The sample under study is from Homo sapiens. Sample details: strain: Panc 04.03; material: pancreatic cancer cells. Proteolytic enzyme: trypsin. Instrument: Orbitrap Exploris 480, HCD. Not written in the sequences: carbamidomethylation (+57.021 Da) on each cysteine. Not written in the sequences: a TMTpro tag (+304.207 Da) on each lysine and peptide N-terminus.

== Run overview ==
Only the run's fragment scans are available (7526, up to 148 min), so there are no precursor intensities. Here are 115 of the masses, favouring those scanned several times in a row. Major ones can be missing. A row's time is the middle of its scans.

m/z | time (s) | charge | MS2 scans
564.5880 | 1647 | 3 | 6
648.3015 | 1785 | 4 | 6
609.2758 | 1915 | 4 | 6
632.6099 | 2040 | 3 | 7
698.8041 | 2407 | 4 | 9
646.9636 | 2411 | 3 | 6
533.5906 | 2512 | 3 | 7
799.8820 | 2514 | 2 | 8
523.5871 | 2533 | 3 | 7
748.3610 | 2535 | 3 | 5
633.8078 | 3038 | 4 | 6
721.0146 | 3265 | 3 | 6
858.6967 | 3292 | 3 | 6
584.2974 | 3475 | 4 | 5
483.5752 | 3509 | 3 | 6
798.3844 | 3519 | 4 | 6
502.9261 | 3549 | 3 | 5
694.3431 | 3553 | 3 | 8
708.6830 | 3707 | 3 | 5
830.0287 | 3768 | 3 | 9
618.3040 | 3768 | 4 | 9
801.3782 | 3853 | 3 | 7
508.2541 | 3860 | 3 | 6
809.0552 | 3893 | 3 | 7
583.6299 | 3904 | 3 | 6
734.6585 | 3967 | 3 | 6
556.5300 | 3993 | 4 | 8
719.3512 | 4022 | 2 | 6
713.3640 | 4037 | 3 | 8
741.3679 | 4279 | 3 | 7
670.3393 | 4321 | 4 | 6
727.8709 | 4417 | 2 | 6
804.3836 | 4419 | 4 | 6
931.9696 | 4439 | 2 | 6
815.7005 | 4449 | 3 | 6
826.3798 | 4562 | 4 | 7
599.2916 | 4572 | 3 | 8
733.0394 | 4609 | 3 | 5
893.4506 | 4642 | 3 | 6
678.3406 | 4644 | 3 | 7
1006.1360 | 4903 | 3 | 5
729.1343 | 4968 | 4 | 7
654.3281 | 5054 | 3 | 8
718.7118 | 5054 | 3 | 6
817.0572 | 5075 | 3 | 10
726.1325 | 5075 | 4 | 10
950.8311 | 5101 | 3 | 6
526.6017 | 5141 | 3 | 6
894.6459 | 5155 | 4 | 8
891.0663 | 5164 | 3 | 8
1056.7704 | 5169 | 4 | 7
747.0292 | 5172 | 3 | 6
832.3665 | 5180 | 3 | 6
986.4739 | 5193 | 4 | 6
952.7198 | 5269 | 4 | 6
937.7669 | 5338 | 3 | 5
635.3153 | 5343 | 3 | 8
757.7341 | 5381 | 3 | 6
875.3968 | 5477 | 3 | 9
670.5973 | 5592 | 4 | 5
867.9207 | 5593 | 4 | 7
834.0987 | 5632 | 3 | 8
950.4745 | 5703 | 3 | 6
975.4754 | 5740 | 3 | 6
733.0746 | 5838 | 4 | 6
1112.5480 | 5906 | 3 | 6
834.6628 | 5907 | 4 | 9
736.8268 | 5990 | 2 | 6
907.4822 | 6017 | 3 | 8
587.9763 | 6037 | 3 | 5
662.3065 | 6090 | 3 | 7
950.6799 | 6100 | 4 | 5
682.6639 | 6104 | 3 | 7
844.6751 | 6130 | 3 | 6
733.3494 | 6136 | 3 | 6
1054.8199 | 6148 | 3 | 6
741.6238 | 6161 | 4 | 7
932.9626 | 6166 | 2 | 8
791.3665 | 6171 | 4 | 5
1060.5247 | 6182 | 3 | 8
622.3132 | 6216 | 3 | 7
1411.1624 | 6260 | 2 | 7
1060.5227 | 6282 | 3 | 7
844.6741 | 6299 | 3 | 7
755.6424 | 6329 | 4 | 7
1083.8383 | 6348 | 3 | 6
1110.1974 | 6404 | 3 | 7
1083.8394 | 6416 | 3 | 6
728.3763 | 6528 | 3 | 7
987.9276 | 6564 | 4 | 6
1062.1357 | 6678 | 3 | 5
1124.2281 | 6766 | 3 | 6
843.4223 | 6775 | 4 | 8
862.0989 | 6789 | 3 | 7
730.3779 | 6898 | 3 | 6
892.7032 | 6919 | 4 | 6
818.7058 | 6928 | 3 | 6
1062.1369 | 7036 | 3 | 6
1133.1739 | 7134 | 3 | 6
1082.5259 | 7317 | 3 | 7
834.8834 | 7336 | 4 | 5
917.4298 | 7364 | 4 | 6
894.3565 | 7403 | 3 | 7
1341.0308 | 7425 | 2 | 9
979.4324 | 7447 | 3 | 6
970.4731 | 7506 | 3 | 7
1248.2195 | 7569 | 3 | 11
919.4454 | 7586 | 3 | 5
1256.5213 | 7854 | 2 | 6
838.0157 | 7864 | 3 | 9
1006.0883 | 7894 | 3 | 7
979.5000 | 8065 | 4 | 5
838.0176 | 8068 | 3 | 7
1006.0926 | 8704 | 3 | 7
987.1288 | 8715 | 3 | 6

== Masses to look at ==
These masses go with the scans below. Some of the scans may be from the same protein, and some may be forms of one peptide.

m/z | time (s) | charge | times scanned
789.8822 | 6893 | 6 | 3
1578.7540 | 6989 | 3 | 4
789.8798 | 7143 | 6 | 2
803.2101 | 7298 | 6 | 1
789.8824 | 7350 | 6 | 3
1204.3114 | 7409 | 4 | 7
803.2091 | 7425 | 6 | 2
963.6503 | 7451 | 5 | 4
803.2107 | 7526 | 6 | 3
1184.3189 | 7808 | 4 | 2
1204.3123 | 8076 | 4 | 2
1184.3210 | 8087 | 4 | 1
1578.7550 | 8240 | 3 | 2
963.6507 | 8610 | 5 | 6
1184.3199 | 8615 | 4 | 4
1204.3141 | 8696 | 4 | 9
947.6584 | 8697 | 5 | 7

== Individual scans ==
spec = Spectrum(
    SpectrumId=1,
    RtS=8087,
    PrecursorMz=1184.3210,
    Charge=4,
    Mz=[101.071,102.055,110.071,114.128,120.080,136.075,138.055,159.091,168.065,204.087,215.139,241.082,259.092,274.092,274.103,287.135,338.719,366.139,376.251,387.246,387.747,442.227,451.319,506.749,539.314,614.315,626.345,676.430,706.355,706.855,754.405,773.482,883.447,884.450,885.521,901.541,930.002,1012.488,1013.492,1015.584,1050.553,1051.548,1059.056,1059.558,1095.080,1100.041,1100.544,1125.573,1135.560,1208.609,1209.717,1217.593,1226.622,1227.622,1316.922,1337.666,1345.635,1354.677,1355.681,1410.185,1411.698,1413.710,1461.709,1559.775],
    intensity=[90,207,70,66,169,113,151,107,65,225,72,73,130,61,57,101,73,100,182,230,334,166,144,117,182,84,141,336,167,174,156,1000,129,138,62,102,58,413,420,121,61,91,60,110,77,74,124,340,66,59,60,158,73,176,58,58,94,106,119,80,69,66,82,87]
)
Proposed sequence: AYSQEEITQGFEETGDTLY[Phospho]APYSTHFQLQNQPPQK [moderate] or AYSQEEITQGFEETGDTLYAPY[Phospho]STHFQLQNQPPQK [very low] or AYSQEEITQGFEET[Phospho]GDTLYAPYSTHFQLQNQPPQK [very low] or AYSQEEITQGFEETGDT[Phospho]LYAPYSTHFQLQNQPPQK [very low]
Localization is not certain.
What each peak is (first sequence):
ion	m/z
Imm-Q	101.071
Imm-E	102.055
Imm-H	110.071
Imm-F	120.080
Imm-Y	136.075
internal-IT	215.139
internal-EE-H2O	241.082
internal-EE	259.092
internal-TGD	274.103
internal-TQG	287.135
y3²⁺	338.719
b1	376.251
y4²⁺	387.246
y1	451.319
b2	539.314
b3	626.345
y3	676.430
b4	754.405
y4	773.482
b5	883.447
b5 isotope	884.450
y5	901.541
b6	1012.488
b6 isotope	1013.492
y6	1015.584
y15-NH3²⁺	1050.553
y15²⁺	1059.056
y15²⁺ isotope	1059.558
b7	1125.573
b8-H2O	1208.609
b8	1226.622
b9	1354.677
b9 isotope	1355.681
b10	1411.698

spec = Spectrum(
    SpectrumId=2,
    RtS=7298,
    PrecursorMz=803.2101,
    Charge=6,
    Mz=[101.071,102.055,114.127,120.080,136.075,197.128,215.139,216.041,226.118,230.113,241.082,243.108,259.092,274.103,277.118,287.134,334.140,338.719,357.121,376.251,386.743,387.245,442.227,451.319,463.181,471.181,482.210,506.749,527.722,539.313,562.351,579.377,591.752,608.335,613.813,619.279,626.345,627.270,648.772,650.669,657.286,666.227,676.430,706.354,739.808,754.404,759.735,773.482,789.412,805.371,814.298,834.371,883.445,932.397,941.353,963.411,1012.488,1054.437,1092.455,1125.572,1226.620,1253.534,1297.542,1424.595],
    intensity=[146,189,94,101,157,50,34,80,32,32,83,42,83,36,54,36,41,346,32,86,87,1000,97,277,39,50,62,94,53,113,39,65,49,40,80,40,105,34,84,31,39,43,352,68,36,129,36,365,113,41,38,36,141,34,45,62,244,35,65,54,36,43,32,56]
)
Proposed sequence: AYSQEEITQGFEETGDTLY[Phospho]APY[Phospho]STHFQLQNQPPQK [low] or AYSQEEITQGFEETGDTLYAPY[Phospho]ST[Phospho]HFQLQNQPPQK [very low]
Localization is not certain.
What each peak is (first sequence):
ion	m/z
Imm-Q	101.071
Imm-E	102.055
Imm-F	120.080
Imm-Y	136.075
internal-IT-H2O	197.128
internal-IT	215.139
Imm-Y(ph)	216.041
internal-QP	226.118
internal-TQ	230.113
internal-EE-H2O	241.082
internal-QN	243.108
internal-EE	259.092
internal-TGD	274.103
internal-FE	277.118
internal-TQG	287.134
internal-GFE	334.140
y3²⁺	338.719
internal-LY[Phospho]	357.121
b1	376.251
y4²⁺	387.245
y1	451.319
internal-GFEE	463.181
b2	539.313
y2-NH3	562.351
y2	579.377
b3-H2O	608.335
b3	626.345
internal-PY[Phospho]STH	666.227
y3	676.430
b4	754.404
y4	773.482
b5	883.445
b6	1012.488
b7	1125.572
b8	1226.620

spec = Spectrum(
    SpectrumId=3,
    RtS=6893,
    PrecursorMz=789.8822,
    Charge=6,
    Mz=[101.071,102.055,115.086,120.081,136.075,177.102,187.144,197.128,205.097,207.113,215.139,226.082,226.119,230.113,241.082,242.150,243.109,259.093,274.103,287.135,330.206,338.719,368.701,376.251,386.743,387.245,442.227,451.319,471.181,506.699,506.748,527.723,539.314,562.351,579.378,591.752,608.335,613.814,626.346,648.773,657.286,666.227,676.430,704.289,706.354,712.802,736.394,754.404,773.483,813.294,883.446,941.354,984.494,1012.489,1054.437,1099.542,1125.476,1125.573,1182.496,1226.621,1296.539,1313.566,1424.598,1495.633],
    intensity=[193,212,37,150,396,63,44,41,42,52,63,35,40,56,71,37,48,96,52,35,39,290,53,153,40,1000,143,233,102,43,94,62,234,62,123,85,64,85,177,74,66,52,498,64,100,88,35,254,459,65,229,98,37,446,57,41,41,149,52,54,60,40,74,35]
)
Proposed sequence: AYSQEEITQGFEETGDTLYAPY[Phospho]STHFQLQNQPPQK [low] or AYSQEEITQGFEETGDTLY[Phospho]APYSTHFQLQNQPPQK [very low]
Localization is not certain.
What each peak is (first sequence):
ion	m/z
Imm-Q	101.071
Imm-E	102.055
Imm-F	120.081
Imm-Y	136.075
internal-GF-CO	177.102
internal-IT-CO	187.144
internal-IT-H2O	197.128
internal-GF	205.097
internal-IT	215.139
internal-QP	226.119
internal-TQ	230.113
internal-EE-H2O	241.082
internal-QL	242.150
internal-QN	243.109
internal-EE	259.093
internal-TGD	274.103
internal-TQG	287.135
y3-NH3²⁺	330.206
y3²⁺	338.719
b1	376.251
y4²⁺	387.245
y1	451.319
b2	539.314
y2-NH3	562.351
y2	579.378
b3-H2O	608.335
b3	626.346
internal-PY[Phospho]STH	666.227
y3	676.430
b4-H2O	736.394
b4	754.404
y4	773.483
internal-PY[Phospho]STHF	813.294
b5	883.446
a6	984.494
b6	1012.489
b7	1125.573
b8	1226.621

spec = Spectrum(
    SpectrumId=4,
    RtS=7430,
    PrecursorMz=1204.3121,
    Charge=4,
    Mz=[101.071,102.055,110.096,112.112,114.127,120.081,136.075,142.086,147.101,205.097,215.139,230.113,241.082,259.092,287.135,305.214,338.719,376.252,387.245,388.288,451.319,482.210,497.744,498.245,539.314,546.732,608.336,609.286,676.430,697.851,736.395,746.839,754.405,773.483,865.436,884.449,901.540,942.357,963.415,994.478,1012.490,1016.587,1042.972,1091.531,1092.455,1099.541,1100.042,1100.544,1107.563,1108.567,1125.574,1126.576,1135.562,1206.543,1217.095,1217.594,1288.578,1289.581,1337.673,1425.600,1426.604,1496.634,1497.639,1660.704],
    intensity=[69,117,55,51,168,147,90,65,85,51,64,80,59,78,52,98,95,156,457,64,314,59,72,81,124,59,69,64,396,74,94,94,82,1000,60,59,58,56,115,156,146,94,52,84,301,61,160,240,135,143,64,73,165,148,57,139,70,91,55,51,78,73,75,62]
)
Proposed sequence: AYS[Phospho]QEEITQGFEETGDTLYAPY[Phospho]STHFQLQNQPPQK [very low] or AYS[Phospho]QEEITQGFEETGDTLY[Phospho]APYSTHFQLQNQPPQK [very low] or AYS[Phospho]QEEIT[Phospho]QGFEETGDTLYAPYSTHFQLQNQPPQK [very low]
Localization is not certain.
What each peak is (first sequence):
ion	m/z
Imm-Q	101.071
Imm-E	102.055
Imm-F	120.081
Imm-Y	136.075
internal-GF	205.097
internal-IT	215.139
internal-TQ	230.113
internal-EE-H2O	241.082
internal-EE	259.092
internal-TQG	287.135
whole tag	305.214
y3²⁺	338.719
b1	376.252
y4²⁺	387.245
y1	451.319
b2	539.314
b3-H3PO4	608.336
y3	676.430
b4-H3PO4	736.395
y4	773.483
b5-H3PO4	865.436
y5	901.540
b5	963.415
b6-H3PO4	994.478
b6	1092.455
b7-H3PO4	1107.563
b7-H3PO4 isotope	1108.567
b8-H2O	1288.578
b8-H2O isotope	1289.581

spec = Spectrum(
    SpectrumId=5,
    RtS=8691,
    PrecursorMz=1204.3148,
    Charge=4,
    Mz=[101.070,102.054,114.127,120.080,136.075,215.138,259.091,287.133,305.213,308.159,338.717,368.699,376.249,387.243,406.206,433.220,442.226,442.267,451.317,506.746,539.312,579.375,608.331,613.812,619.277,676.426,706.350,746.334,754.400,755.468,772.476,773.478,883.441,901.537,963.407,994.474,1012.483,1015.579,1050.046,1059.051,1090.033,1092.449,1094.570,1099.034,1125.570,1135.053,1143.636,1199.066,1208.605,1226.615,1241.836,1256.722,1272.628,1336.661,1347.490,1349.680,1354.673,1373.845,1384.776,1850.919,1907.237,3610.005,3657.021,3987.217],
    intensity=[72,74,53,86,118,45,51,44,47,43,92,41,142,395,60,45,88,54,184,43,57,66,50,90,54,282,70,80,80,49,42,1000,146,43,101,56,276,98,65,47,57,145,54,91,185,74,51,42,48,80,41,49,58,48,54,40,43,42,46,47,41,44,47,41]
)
Proposed sequence: AYSQEEITQGFEETGDT[Phospho]LY[Phospho]APYSTHFQLQNQPPQK [very low] or AYSQEEITQGFEET[Phospho]GDTLY[Phospho]APYSTHFQLQNQPPQK [very low] or AYSQEEITQGFEETGDT[Phospho]LYAPY[Phospho]STHFQLQNQPPQK [very low]
Localization is not certain.
What each peak is (first sequence):
ion	m/z
Imm-Q	101.070
Imm-E	102.054
Imm-F	120.080
Imm-Y	136.075
internal-IT	215.138
internal-EE	259.091
internal-TQG	287.133
whole tag	305.213
y3²⁺	338.717
b1	376.249
y4²⁺	387.243
y1	451.317
b2	539.312
y2	579.375
b3-H2O	608.331
y3	676.426
b4	754.400
y4-H2O	755.468
y4	773.478
b5	883.441
y5	901.537
b6-H2O	994.474
b6	1012.483
y6	1015.579
y15-H2O²⁺	1050.046
y15²⁺	1059.051
y16²⁺	1094.570
b7	1125.570
y7	1143.636
b8-H2O	1208.605
b8	1226.615
y8	1256.722
y18²⁺	1272.628
b9-H2O	1336.661
b9	1354.673
y9	1384.776

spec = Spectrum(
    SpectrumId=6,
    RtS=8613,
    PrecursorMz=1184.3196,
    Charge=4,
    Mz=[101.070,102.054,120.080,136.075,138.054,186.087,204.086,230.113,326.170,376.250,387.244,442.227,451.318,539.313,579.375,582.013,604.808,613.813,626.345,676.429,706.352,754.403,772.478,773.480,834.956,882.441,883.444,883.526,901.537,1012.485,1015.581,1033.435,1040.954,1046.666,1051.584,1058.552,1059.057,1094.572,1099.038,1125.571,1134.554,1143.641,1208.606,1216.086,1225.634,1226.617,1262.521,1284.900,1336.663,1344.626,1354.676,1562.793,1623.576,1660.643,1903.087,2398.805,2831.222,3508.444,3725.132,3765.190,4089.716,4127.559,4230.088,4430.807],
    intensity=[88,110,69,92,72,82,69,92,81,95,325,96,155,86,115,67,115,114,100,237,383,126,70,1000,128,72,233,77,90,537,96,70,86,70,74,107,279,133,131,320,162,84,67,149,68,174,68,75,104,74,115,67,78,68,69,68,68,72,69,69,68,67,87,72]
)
Proposed sequence: AYSQEEITQGFEETGDTLYAPY[Phospho]STHFQLQNQPPQK [moderate] or AYSQEEITQGFEETGDTLY[Phospho]APYSTHFQLQNQPPQK [very low]
Localization is not certain.
What each peak is (first sequence):
ion	m/z
Imm-Q	101.070
Imm-E	102.054
Imm-F	120.080
Imm-Y	136.075
internal-QG	186.087
internal-TQ	230.113
b1	376.250
y4²⁺	387.244
y1	451.318
b2	539.313
y2	579.375
b3	626.345
y3	676.429
b4	754.403
y4	773.480
y11²⁺	834.956
y19³⁺	882.441
b5	883.444
y5	901.537
b6	1012.485
y6	1015.581
y15²⁺	1099.038
b7	1125.571
y16²⁺	1134.554
y7	1143.641
b8-H2O	1208.606
y17²⁺	1216.086
b8	1226.617
b9-H2O	1336.663
b9	1354.676

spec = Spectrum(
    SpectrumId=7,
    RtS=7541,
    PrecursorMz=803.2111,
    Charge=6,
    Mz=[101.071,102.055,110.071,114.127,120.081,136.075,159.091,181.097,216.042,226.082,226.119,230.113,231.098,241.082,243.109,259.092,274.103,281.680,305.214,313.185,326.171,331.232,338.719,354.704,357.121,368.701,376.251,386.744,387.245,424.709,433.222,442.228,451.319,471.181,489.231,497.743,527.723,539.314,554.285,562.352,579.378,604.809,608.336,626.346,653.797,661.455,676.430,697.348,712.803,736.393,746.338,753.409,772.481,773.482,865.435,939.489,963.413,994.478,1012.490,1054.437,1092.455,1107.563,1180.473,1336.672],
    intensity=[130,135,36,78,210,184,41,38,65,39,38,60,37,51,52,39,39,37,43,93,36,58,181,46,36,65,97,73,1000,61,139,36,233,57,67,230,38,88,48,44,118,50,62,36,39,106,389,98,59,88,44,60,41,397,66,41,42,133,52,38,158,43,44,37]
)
Proposed sequence: AYS[Phospho]QEEITQGFEETGDTLYAPY[Phospho]STHFQLQNQPPQK [low] or AYS[Phospho]QEEITQGFEETGDTLY[Phospho]APYSTHFQLQNQPPQK [low]
Localization is not certain.
What each peak is (first sequence):
ion	m/z
Imm-Q	101.071
Imm-E	102.055
Imm-H	110.071
Imm-F	120.081
Imm-Y	136.075
Imm-Y(ph)	216.042
internal-QP	226.119
internal-TQ	230.113
internal-ET	231.098
internal-EE-H2O	241.082
internal-QN	243.109
internal-EE	259.092
internal-TGD	274.103
y2-NH3²⁺	281.680
whole tag	305.214
y3²⁺	338.719
b1	376.251
y4²⁺	387.245
y1	451.319
b2	539.314
y2-NH3	562.352
y2	579.378
b3-H3PO4	608.336
y3	676.430
b4-H3PO4	736.393
y4	773.482
b5-H3PO4	865.435
b5	963.413
b6-H3PO4	994.478
b6	1092.455
b7-H3PO4	1107.563
b9-H3PO4	1336.672

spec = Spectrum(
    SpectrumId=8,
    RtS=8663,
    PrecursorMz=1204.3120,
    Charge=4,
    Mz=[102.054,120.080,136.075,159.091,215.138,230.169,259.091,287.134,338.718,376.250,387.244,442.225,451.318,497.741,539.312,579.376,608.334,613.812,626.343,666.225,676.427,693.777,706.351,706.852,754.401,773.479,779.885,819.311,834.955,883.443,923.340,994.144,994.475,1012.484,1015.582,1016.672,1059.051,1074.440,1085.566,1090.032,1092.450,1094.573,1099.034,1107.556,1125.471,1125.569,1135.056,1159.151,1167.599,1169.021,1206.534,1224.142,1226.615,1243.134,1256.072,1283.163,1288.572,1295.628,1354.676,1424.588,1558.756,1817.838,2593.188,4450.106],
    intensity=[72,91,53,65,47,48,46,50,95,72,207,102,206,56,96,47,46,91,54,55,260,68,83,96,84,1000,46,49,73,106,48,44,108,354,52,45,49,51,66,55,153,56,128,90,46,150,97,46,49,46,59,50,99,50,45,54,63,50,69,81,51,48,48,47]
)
Proposed sequence: AYSQEEITQGFEETGDTLY[Phospho]APY[Phospho]STHFQLQNQPPQK [low] or AYSQEEITQGFEETGDTLY[Phospho]APYST[Phospho]HFQLQNQPPQK [very low] or AYSQEEITQGFEETGDTLY[Phospho]APYS[Phospho]THFQLQNQPPQK [very low]
Localization is not certain.
What each peak is (first sequence):
ion	m/z
Imm-E	102.054
Imm-F	120.080
Imm-Y	136.075
internal-IT	215.138
internal-EE	259.091
internal-TQG	287.134
y3²⁺	338.718
b1	376.250
y4²⁺	387.244
y1	451.318
b2	539.312
y2	579.376
b3-H2O	608.334
b3	626.343
internal-PY[Phospho]STH	666.225
y3	676.427
b4	754.401
y4	773.479
y11²⁺	834.955
b5	883.443
b6-H2O	994.475
b6	1012.484
y6	1015.582
y15-H2O²⁺	1090.032
y15²⁺	1099.034
b7-H2O	1107.556
b7	1125.569
b8	1226.615
y17²⁺	1256.072
b9	1354.676
b11	1558.756

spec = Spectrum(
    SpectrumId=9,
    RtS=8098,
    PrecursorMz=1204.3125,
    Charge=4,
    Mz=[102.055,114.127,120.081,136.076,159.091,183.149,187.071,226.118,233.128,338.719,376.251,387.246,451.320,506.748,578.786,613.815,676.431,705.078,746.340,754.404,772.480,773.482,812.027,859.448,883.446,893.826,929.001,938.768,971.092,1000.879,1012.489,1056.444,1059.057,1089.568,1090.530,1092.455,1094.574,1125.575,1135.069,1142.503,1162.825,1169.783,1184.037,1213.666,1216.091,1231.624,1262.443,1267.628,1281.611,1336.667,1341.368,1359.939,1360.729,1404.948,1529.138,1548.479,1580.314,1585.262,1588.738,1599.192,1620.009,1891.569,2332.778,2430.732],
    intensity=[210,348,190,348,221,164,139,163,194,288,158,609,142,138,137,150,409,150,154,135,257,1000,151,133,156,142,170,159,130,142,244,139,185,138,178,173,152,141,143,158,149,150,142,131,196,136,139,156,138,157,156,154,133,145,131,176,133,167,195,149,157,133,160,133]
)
Proposed sequence: AYSQEEIT[Phospho]QGFEETGDTLY[Phospho]APYSTHFQLQNQPPQK [very low] or AYSQEEITQGFEET[Phospho]GDTLY[Phospho]APYSTHFQLQNQPPQK [very low] or AYSQEEITQGFEETGDT[Phospho]LY[Phospho]APYSTHFQLQNQPPQK [very low]
Localization is not certain.
What each peak is (first sequence):
ion	m/z
Imm-E	102.055
Imm-F	120.081
Imm-Y	136.076
internal-QP	226.118
y3²⁺	338.719
b1	376.251
y4²⁺	387.246
y1	451.320
y3	676.431
b4	754.404
y4	773.482
b5	883.446
y13²⁺	929.001
b6	1012.489
y15²⁺	1059.057
y16²⁺	1094.574
b7	1125.575
y17²⁺	1216.091
b9-H3PO4	1336.667
y24²⁺	1588.738

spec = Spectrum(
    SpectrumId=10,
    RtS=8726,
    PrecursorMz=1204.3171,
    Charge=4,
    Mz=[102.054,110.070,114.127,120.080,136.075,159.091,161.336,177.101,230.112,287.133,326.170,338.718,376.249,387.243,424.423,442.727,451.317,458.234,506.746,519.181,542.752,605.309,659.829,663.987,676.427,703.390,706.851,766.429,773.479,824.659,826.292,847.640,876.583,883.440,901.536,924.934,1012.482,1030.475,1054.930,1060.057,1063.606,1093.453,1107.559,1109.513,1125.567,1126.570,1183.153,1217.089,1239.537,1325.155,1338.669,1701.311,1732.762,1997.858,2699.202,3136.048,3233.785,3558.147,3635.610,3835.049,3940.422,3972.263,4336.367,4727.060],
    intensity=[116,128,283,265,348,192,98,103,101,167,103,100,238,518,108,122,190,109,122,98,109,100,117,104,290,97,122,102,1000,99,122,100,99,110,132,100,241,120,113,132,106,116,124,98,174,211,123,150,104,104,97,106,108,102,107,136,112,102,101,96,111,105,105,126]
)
Proposed sequence: AYSQEEITQGFEETGDTLY[Phospho]APY[Phospho]STHFQLQNQPPQK [low] or AYSQEEIT[Phospho]QGFEETGDTLYAPY[Phospho]STHFQLQNQPPQK [very low] or AYSQEEIT[Phospho]QGFEETGDTLY[Phospho]APYSTHFQLQNQPPQK [very low] or AYSQEEITQGFEET[Phospho]GDTLYAPY[Phospho]STHFQLQNQPPQK [very low]
Localization is not certain.
What each peak is (first sequence):
ion	m/z
Imm-E	102.054
Imm-H	110.070
Imm-F	120.080
Imm-Y	136.075
internal-TQ	230.112
internal-TQG	287.133
y3²⁺	338.718
b1	376.249
y4²⁺	387.243
y1	451.317
y3	676.427
y10²⁺	766.429
y4	773.479
b5	883.440
y5	901.536
b6	1012.482
b7-H2O	1107.559
b7	1125.567
b7 isotope	1126.570

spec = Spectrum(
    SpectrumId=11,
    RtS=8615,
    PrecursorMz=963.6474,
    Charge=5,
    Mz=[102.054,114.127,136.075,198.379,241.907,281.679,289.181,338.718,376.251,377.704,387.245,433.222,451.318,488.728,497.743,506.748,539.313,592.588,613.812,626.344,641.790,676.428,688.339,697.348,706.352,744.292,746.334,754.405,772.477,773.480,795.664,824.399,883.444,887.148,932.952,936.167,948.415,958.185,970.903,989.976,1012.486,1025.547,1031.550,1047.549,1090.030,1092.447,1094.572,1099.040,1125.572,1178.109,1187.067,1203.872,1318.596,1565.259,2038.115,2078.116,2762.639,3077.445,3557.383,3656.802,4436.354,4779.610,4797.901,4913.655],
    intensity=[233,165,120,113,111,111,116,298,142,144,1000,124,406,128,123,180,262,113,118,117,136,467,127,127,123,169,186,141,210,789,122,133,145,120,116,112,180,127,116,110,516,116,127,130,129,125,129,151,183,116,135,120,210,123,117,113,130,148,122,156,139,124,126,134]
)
Proposed sequence: AYSQEEITQGFEETGDTLY[Phospho]APY[Phospho]STHFQLQNQPPQK [low] or AYSQEEITQGFEET[Phospho]GDTLYAPY[Phospho]STHFQLQNQPPQK [very low] or AYSQEEITQGFEETGDT[Phospho]LYAPY[Phospho]STHFQLQNQPPQK [very low]
Localization is not certain.
What each peak is (first sequence):
ion	m/z
Imm-E	102.054
Imm-Y	136.075
y2-NH3²⁺	281.679
y3²⁺	338.718
b1	376.251
y4²⁺	387.245
y1	451.318
b2	539.313
b3	626.344
y3	676.428
b4	754.405
y4	773.480
b5	883.444
b6	1012.486
y15-H2O²⁺	1090.030
y15²⁺	1099.040
b7	1125.572

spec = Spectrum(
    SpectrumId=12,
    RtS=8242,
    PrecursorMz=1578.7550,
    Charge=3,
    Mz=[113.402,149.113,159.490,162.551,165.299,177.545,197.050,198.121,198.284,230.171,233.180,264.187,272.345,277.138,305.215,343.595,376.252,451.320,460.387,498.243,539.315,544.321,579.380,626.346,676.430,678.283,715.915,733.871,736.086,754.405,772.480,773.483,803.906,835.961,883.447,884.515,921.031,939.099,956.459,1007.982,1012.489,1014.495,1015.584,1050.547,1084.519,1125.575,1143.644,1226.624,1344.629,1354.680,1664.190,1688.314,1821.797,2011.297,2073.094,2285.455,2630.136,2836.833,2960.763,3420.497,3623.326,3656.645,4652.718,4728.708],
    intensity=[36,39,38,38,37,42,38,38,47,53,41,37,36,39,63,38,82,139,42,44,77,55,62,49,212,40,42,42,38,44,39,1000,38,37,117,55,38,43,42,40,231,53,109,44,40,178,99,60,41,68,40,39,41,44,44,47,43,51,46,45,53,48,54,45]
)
Proposed sequence: AYSQEEITQGFEETGDTLYAPY[Phospho]STHFQLQNQPPQK [low] or AYSQEEITQGFEETGDTLY[Phospho]APYSTHFQLQNQPPQK [very low]
Localization is not certain.
What each peak is (first sequence):
ion	m/z
whole tag	305.215
b1	376.252
y1	451.320
b2	539.315
y2	579.380
b3	626.346
y3	676.430
b4	754.405
y4	773.483
b5	883.447
y5-NH3	884.515
b6	1012.489
y6	1015.584
b7	1125.575
y7	1143.644
b8	1226.624
b9	1354.680

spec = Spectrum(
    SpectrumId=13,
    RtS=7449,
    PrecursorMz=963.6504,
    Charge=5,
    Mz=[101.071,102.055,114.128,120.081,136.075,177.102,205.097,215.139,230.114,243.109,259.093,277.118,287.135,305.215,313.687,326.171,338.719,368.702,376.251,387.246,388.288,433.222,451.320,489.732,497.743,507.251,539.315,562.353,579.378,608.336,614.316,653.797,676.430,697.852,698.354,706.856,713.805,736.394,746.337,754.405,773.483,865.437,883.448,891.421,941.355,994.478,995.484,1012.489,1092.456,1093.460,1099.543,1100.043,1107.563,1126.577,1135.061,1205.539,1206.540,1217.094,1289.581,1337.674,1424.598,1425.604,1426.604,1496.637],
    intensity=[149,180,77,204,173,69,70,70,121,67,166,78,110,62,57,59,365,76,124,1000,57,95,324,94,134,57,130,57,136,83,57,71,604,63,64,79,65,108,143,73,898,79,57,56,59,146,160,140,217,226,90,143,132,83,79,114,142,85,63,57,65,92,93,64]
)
Proposed sequence: AYS[Phospho]QEEITQGFEETGDTLYAPY[Phospho]STHFQLQNQPPQK [low] or AYS[Phospho]QEEITQGFEETGDTLY[Phospho]APYSTHFQLQNQPPQK [very low]
Localization is not certain.
What each peak is (first sequence):
ion	m/z
Imm-Q	101.071
Imm-E	102.055
Imm-F	120.081
Imm-Y	136.075
internal-GF-CO	177.102
internal-GF	205.097
internal-IT	215.139
internal-TQ	230.114
internal-QN	243.109
internal-EE	259.093
internal-FE	277.118
internal-TQG	287.135
whole tag	305.215
y3²⁺	338.719
b1	376.251
y4²⁺	387.246
y1	451.320
b2	539.315
y2-NH3	562.353
y2	579.378
b3-H3PO4	608.336
y3	676.430
b4-H3PO4	736.394
y4	773.483
b5-H3PO4	865.437
b6-H3PO4	994.478
b6-H3PO4 isotope	995.484
b6	1092.456
b6 isotope	1093.460
b7-H3PO4	1107.563
b7	1205.539
b7 isotope	1206.540

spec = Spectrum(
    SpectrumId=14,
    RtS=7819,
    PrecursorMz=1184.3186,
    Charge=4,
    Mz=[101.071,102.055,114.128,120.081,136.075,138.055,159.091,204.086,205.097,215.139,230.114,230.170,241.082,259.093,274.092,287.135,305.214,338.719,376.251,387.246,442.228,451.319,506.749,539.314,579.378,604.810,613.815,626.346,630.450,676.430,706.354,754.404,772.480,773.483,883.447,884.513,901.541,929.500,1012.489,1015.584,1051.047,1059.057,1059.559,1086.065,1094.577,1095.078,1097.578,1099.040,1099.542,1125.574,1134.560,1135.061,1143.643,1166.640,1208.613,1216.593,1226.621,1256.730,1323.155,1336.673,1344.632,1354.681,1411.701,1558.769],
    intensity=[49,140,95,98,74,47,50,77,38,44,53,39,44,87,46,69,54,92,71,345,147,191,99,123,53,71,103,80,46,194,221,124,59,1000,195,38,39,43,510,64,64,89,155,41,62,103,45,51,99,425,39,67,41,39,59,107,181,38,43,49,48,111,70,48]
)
Proposed sequence: AYSQEEITQGFEETGDTLY[Phospho]APYSTHFQLQNQPPQK [low] or AYSQEEITQGFEETGDTLYAPY[Phospho]STHFQLQNQPPQK [low]
Localization is not certain.
What each peak is (first sequence):
ion	m/z
Imm-Q	101.071
Imm-E	102.055
Imm-F	120.081
Imm-Y	136.075
internal-GF	205.097
internal-IT	215.139
internal-TQ	230.114
internal-EE-H2O	241.082
internal-EE	259.093
internal-TQG	287.135
whole tag	305.214
y3²⁺	338.719
b1	376.251
y4²⁺	387.246
y1	451.319
b2	539.314
y2	579.378
b3	626.346
y3	676.430
b4	754.404
y4	773.483
b5	883.447
y5-NH3	884.513
y5	901.541
b6	1012.489
y6	1015.584
y15²⁺	1059.057
y15²⁺ isotope	1059.559
y16-NH3²⁺	1086.065
y16²⁺	1094.577
y16²⁺ isotope	1095.078
a7	1097.578
b7	1125.574
y7	1143.643
b8-H2O	1208.613
b8	1226.621
y8	1256.730
y19²⁺	1323.155
b9-H2O	1336.673
b9	1354.681
b10	1411.701
b11	1558.769

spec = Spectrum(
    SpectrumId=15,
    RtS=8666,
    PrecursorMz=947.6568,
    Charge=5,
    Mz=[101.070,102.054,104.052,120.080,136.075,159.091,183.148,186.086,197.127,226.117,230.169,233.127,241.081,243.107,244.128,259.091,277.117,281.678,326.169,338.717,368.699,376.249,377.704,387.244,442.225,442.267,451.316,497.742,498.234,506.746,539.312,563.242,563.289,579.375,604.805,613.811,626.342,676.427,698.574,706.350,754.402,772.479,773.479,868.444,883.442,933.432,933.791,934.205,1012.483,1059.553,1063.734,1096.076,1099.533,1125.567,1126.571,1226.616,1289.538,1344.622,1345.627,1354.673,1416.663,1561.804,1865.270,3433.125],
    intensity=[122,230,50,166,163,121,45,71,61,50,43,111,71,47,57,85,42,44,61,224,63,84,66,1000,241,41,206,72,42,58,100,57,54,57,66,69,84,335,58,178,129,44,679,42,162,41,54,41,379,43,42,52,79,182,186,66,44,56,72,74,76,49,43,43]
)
Proposed sequence: AYSQEEITQGFEETGDTLYAPY[Phospho]STHFQLQNQPPQK [low] or AYSQEEITQGFEETGDTLY[Phospho]APYSTHFQLQNQPPQK [very low]
Localization is not certain.
What each peak is (first sequence):
ion	m/z
Imm-Q	101.070
Imm-E	102.054
Imm-F	120.080
Imm-Y	136.075
internal-QG	186.086
internal-QP	226.117
internal-EE-H2O	241.081
internal-QN	243.107
internal-EE	259.091
internal-FE	277.117
y2-NH3²⁺	281.678
y3²⁺	338.717
b1	376.249
y4²⁺	387.244
y1	451.316
b2	539.312
y2	579.375
b3	626.342
y3	676.427
b4	754.402
y4	773.479
b5	883.442
b6	1012.483
b7	1125.567
b7 isotope	1126.571
b8	1226.616
b9	1354.673

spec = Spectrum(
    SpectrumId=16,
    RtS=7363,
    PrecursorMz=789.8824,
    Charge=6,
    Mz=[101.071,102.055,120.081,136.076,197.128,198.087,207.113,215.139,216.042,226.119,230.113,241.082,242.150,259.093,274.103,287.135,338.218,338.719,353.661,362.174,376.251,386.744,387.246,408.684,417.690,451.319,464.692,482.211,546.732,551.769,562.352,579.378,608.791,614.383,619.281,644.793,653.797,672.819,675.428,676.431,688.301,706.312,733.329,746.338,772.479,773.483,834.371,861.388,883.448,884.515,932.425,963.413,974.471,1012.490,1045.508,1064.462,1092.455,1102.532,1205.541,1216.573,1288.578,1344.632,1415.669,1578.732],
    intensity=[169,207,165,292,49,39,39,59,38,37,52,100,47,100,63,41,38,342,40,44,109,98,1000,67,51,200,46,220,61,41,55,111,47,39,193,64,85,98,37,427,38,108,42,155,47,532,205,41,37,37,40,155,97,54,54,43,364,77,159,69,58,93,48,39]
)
Proposed sequence: AY[Phospho]SQEEITQGFEETGDTLYAPYSTHFQLQNQPPQK [high]
What each peak is:
ion	m/z
Imm-Q	101.071
Imm-E	102.055
Imm-F	120.081
Imm-Y	136.076
internal-IT-H2O	197.128
internal-IT	215.139
Imm-Y(ph)	216.042
internal-QP	226.119
internal-TQ	230.113
internal-EE-H2O	241.082
internal-QL	242.150
internal-EE	259.093
internal-TGD	274.103
internal-TQG	287.135
y3²⁺	338.719
b1	376.251
y4²⁺	387.246
y1	451.319
y2-NH3	562.352
y2	579.378
b2	619.281
y3	676.431
b3-H2O	688.301
b3	706.312
internal-PYSTHF	733.329
y4	773.483
b4	834.371
y5-NH3	884.515
b5	963.413
a6	1064.462
b6	1092.455
b7	1205.541
b8-H2O	1288.578

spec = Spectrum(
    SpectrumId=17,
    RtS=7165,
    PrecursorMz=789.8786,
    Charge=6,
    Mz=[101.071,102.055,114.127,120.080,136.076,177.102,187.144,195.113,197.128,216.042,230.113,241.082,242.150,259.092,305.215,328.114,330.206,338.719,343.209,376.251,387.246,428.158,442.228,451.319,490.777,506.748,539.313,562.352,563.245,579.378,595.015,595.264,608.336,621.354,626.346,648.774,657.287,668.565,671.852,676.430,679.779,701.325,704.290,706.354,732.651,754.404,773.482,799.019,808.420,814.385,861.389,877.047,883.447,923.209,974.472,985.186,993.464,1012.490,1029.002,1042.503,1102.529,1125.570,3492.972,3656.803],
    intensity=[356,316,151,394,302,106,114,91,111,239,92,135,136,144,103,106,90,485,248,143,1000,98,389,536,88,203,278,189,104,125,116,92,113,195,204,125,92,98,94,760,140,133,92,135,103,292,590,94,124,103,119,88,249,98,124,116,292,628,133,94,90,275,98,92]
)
Proposed sequence: AYSQEEITQGFEETGDTLYAPY[Phospho]STHFQLQNQPPQK [low] or AYSQEEITQGFEETGDTLY[Phospho]APYSTHFQLQNQPPQK [very low] or AYSQEEITQGFEETGDTLYAPYST[Phospho]HFQLQNQPPQK [very low]
Localization is not certain.
What each peak is (first sequence):
ion	m/z
Imm-Q	101.071
Imm-E	102.055
Imm-F	120.080
Imm-Y	136.076
internal-PP	195.113
Imm-Y(ph)	216.042
internal-TQ	230.113
internal-EE-H2O	241.082
internal-QL	242.150
internal-EE	259.092
whole tag	305.215
y3-NH3²⁺	330.206
y3²⁺	338.719
b1	376.251
y4²⁺	387.246
y1	451.319
b2	539.313
y2-NH3	562.352
y2	579.378
b3-H2O	608.336
b3	626.346
y3	676.430
b4	754.404
y4	773.482
b5	883.447
b6	1012.490
b7	1125.570

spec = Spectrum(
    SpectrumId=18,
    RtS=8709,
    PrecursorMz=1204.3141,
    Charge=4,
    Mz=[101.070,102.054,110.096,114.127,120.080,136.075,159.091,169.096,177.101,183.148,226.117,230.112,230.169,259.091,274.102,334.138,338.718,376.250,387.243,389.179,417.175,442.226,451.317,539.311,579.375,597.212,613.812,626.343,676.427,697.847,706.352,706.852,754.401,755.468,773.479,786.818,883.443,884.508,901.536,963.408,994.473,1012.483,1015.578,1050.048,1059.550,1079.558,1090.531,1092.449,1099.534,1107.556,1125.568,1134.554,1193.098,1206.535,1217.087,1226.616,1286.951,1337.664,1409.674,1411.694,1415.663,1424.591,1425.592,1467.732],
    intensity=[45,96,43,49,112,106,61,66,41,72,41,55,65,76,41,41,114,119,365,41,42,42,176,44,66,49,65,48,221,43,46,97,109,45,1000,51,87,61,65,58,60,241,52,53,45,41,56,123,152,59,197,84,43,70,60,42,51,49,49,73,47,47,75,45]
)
Proposed sequence: AYSQEEITQGFEETGDTLY[Phospho]APY[Phospho]STHFQLQNQPPQK [low] or AYSQEEITQGFEETGDTLY[Phospho]APYST[Phospho]HFQLQNQPPQK [very low] or AYSQEEITQGFEETGDTLY[Phospho]APYS[Phospho]THFQLQNQPPQK [very low] or AYSQEEITQGFEET[Phospho]GDTLYAPY[Phospho]STHFQLQNQPPQK [very low]
Localization is not certain.
What each peak is (first sequence):
ion	m/z
Imm-Q	101.070
Imm-E	102.054
Imm-F	120.080
Imm-Y	136.075
internal-AP	169.096
internal-QP	226.117
internal-TQ	230.112
internal-EE	259.091
internal-TGD	274.102
internal-GFE	334.138
y3²⁺	338.718
b1	376.250
y4²⁺	387.243
y1	451.317
b2	539.311
y2	579.375
b3	626.343
y3	676.427
b4	754.401
y4-H2O	755.468
y4	773.479
b5	883.443
y5-NH3	884.508
y5	901.536
b6-H2O	994.473
b6	1012.483
y6	1015.578
y15-NH3²⁺	1090.531
b7-H2O	1107.556
b7	1125.568
y16²⁺	1134.554
b8	1226.616
b10	1411.694

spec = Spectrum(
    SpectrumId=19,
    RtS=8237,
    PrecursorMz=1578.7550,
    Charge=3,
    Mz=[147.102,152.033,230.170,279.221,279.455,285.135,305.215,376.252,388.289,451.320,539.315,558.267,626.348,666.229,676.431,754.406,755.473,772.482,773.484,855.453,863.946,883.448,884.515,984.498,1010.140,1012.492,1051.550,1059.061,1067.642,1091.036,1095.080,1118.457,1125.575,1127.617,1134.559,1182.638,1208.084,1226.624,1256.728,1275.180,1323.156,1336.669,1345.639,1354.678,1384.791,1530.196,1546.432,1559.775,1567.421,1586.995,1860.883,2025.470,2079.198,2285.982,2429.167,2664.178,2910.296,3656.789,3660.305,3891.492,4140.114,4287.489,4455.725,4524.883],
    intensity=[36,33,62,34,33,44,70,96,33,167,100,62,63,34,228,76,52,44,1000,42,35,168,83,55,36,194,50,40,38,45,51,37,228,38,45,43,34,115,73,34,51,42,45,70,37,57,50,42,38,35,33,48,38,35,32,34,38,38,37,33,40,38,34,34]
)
Proposed sequence: AYSQEEITQGFEETGDTLY[Phospho]APYSTHFQLQNQPPQK [low] or AYSQEEITQGFEETGDTLYAPY[Phospho]STHFQLQNQPPQK [low]
Localization is not certain.
What each peak is (first sequence):
ion	m/z
internal-HF	285.135
whole tag	305.215
b1	376.252
y1	451.320
b2	539.315
b3	626.348
y3	676.431
b4	754.406
y4-H2O	755.473
y4	773.484
a5	855.453
b5	883.448
y5-NH3	884.515
a6	984.498
b6	1012.492
y15²⁺	1059.061
b7	1125.575
b8	1226.624
y8	1256.728
y19²⁺	1323.156
b9-H2O	1336.669
b9	1354.678
y9	1384.791

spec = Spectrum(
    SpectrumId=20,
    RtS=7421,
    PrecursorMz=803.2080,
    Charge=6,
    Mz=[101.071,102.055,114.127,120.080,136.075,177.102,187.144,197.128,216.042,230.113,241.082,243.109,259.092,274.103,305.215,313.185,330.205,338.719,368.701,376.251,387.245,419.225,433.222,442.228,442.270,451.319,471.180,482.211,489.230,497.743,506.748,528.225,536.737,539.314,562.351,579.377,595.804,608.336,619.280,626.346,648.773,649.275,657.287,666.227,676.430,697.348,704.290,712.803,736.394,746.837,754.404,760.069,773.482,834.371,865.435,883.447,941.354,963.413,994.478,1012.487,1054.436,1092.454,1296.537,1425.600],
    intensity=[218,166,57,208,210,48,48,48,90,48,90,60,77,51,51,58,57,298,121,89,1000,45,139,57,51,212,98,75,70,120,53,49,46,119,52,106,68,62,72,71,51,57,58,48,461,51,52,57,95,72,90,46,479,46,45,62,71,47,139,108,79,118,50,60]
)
Proposed sequence: AYS[Phospho]QEEITQGFEETGDTLYAPY[Phospho]STHFQLQNQPPQK [low] or AYS[Phospho]QEEITQGFEETGDTLY[Phospho]APYSTHFQLQNQPPQK [very low]
Localization is not certain.
What each peak is (first sequence):
ion	m/z
Imm-Q	101.071
Imm-E	102.055
Imm-F	120.080
Imm-Y	136.075
Imm-Y(ph)	216.042
internal-TQ	230.113
internal-EE-H2O	241.082
internal-QN	243.109
internal-EE	259.092
internal-TGD	274.103
whole tag	305.215
y3-NH3²⁺	330.205
y3²⁺	338.719
b1	376.251
y4²⁺	387.245
y1	451.319
b2	539.314
y2-NH3	562.351
y2	579.377
b3-H3PO4	608.336
internal-PY[Phospho]STH	666.227
y3	676.430
b4-H3PO4	736.394
y4	773.482
b4	834.371
b5-H3PO4	865.435
b5	963.413
b6-H3PO4	994.478
b6	1092.454

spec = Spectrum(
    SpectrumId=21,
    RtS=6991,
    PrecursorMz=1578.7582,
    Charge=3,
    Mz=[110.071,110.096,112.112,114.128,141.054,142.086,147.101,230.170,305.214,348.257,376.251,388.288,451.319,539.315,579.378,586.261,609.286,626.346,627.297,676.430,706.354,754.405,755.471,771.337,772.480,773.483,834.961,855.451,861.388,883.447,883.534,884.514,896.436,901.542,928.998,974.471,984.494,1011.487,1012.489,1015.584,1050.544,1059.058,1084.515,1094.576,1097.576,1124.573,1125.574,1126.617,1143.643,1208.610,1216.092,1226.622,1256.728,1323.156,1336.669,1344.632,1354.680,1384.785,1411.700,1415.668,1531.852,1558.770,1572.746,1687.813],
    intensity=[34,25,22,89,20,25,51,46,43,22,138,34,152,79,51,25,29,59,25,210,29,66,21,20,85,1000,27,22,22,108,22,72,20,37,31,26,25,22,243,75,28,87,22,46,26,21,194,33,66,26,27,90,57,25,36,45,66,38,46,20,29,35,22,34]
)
The same neutral mass as scan 16, in a different charge state, but 6 min earlier. A modification may sit on another residue here, which would move the fragments between the two sites. Recurring here: scan 16's b1, y1, y2, y3 and y4.
Proposed sequence: AYSQEEITQGFEETGDTLY[Phospho]APYSTHFQLQNQPPQK [high]
What each peak is:
ion	m/z
Imm-H	110.071
whole tag	305.214
a1	348.257
b1	376.251
y1	451.319
b2	539.315
y2	579.378
internal-PYSTH	586.261
b3	626.346
y3	676.430
b4	754.405
y4-H2O	755.471
y4	773.483
y11²⁺	834.961
a5	855.451
b5	883.447
y5-NH3	884.514
y5	901.542
y13²⁺	928.998
a6	984.494
b6	1012.489
y6	1015.584
y15-NH3²⁺	1050.544
y15²⁺	1059.058
y16²⁺	1094.576
a7	1097.576
b7	1125.574
y7-NH3	1126.617
y7	1143.643
b8-H2O	1208.610
y17²⁺	1216.092
b8	1226.622
y8	1256.728
y19²⁺	1323.156
b9-H2O	1336.669
b9	1354.680
y9	1384.785
b10	1411.700
y10	1531.852
b11	1558.770
p-H2O³⁺	1572.746
b12	1687.813

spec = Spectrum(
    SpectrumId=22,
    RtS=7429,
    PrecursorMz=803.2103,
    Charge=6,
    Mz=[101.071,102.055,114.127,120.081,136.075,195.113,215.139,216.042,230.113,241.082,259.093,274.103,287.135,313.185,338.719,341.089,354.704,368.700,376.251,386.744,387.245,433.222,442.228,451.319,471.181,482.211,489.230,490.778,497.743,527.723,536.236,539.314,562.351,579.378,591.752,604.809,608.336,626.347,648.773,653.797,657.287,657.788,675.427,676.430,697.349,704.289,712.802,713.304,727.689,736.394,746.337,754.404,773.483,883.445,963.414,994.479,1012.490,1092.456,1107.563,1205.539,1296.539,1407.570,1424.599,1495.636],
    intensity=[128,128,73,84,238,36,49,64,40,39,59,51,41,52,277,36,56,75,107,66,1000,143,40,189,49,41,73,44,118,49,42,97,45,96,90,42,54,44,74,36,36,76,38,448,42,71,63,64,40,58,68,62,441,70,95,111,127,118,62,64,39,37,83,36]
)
Proposed sequence: AYS[Phospho]QEEITQGFEETGDTLYAPY[Phospho]STHFQLQNQPPQK [low] or AYS[Phospho]QEEITQGFEETGDTLY[Phospho]APYSTHFQLQNQPPQK [very low]
Localization is not certain.
What each peak is (first sequence):
ion	m/z
Imm-Q	101.071
Imm-E	102.055
Imm-F	120.081
Imm-Y	136.075
internal-PP	195.113
internal-IT	215.139
Imm-Y(ph)	216.042
internal-TQ	230.113
internal-EE-H2O	241.082
internal-EE	259.093
internal-TGD	274.103
internal-TQG	287.135
y3²⁺	338.719
internal-PY[Phospho]	341.089
b1	376.251
y4²⁺	387.245
y1	451.319
b2	539.314
y2-NH3	562.351
y2	579.378
b3-H3PO4	608.336
y3	676.430
b4-H3PO4	736.394
y4	773.483
b5	963.414
b6-H3PO4	994.479
b6	1092.456
b7-H3PO4	1107.563
b7	1205.539

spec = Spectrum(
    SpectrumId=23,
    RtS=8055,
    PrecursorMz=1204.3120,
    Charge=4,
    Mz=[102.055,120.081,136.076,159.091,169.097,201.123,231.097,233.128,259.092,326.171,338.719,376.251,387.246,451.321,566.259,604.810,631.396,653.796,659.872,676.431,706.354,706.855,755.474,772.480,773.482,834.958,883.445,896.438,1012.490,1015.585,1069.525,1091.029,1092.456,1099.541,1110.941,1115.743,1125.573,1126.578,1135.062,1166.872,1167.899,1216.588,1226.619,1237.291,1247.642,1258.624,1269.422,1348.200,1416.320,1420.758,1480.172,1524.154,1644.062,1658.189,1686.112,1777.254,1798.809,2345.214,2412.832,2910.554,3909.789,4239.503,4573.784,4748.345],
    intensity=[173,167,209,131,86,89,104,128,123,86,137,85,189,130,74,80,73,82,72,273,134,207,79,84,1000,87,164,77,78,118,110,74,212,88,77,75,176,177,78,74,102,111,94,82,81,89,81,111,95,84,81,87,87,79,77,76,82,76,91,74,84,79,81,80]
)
Against scan 21, the neutral mass is about 79.97 Da heavier. Recurring here: scan 21's b6, b7, b8, y1, y3, y4, y6 and y11²⁺.
Proposed sequence: AYSQEEITQGFEETGDTLY[Phospho]APY[Phospho]STHFQLQNQPPQK [low] or AYSQEEITQGFEET[Phospho]GDTLYAPY[Phospho]STHFQLQNQPPQK [very low]
Localization is not certain.
What each peak is (first sequence):
ion	m/z
Imm-E	102.055
Imm-F	120.081
Imm-Y	136.076
y3²⁺	338.719
b1	376.251
y4²⁺	387.246
y1	451.321
y3	676.431
y4-H2O	755.474
y4	773.482
y11²⁺	834.958
b5	883.445
b6	1012.490
y6	1015.585
b7	1125.573
b7 isotope	1126.578
b8	1226.619

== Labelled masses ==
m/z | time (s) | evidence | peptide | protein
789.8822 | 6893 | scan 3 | AYSQEEITQGFEETGDTLYAPY[Phospho]STHFQLQNQPPQK (only a guess) | GPRC5A, if the peptide is right
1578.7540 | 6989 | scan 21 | AYSQEEITQGFEETGDTLY[Phospho]APYSTHFQLQNQPPQK | GPRC5A
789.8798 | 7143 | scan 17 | AYSQEEITQGFEETGDTLYAPY[Phospho]STHFQLQNQPPQK (only a guess) | GPRC5A, if the peptide is right
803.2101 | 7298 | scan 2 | AYSQEEITQGFEETGDTLY[Phospho]APY[Phospho]STHFQLQNQPPQK (uncertain) | GPRC5A, if the peptide is right
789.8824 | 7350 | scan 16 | AY[Phospho]SQEEITQGFEETGDTLYAPYSTHFQLQNQPPQK | GPRC5A
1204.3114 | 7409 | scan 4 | AYS[Phospho]QEEITQGFEETGDTLYAPY[Phospho]STHFQLQNQPPQK (only a guess) | GPRC5A, if the peptide is right
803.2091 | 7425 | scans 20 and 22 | AYS[Phospho]QEEITQGFEETGDTLYAPY[Phospho]STHFQLQNQPPQK (only a guess) | GPRC5A, if the peptide is right
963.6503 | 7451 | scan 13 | AYS[Phospho]QEEITQGFEETGDTLYAPY[Phospho]STHFQLQNQPPQK (only a guess) | GPRC5A, if the peptide is right
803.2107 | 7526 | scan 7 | AYS[Phospho]QEEITQGFEETGDTLYAPY[Phospho]STHFQLQNQPPQK (only a guess) | GPRC5A, if the peptide is right
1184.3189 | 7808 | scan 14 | AYSQEEITQGFEETGDTLY[Phospho]APYSTHFQLQNQPPQK (site uncertain) | GPRC5A
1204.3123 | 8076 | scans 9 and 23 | AYSQEEITQGFEETGDTLY[Phospho]APY[Phospho]STHFQLQNQPPQK (uncertain) | GPRC5A, if the peptide is right
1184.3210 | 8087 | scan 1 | AYSQEEITQGFEETGDTLY[Phospho]APYSTHFQLQNQPPQK (site uncertain) | GPRC5A
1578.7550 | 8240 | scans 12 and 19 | AYSQEEITQGFEETGDTLY[Phospho]APYSTHFQLQNQPPQK (site uncertain) | GPRC5A
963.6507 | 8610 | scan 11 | AYSQEEITQGFEETGDTLY[Phospho]APY[Phospho]STHFQLQNQPPQK (uncertain) | GPRC5A, if the peptide is right
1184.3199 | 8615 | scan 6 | AYSQEEITQGFEETGDTLYAPY[Phospho]STHFQLQNQPPQK (site uncertain) | GPRC5A
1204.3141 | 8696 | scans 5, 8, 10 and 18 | AYSQEEITQGFEETGDTLY[Phospho]APY[Phospho]STHFQLQNQPPQK (site uncertain) | GPRC5A
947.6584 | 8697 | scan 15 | AYSQEEITQGFEETGDTLYAPY[Phospho]STHFQLQNQPPQK (only a guess) | GPRC5A, if the peptide is right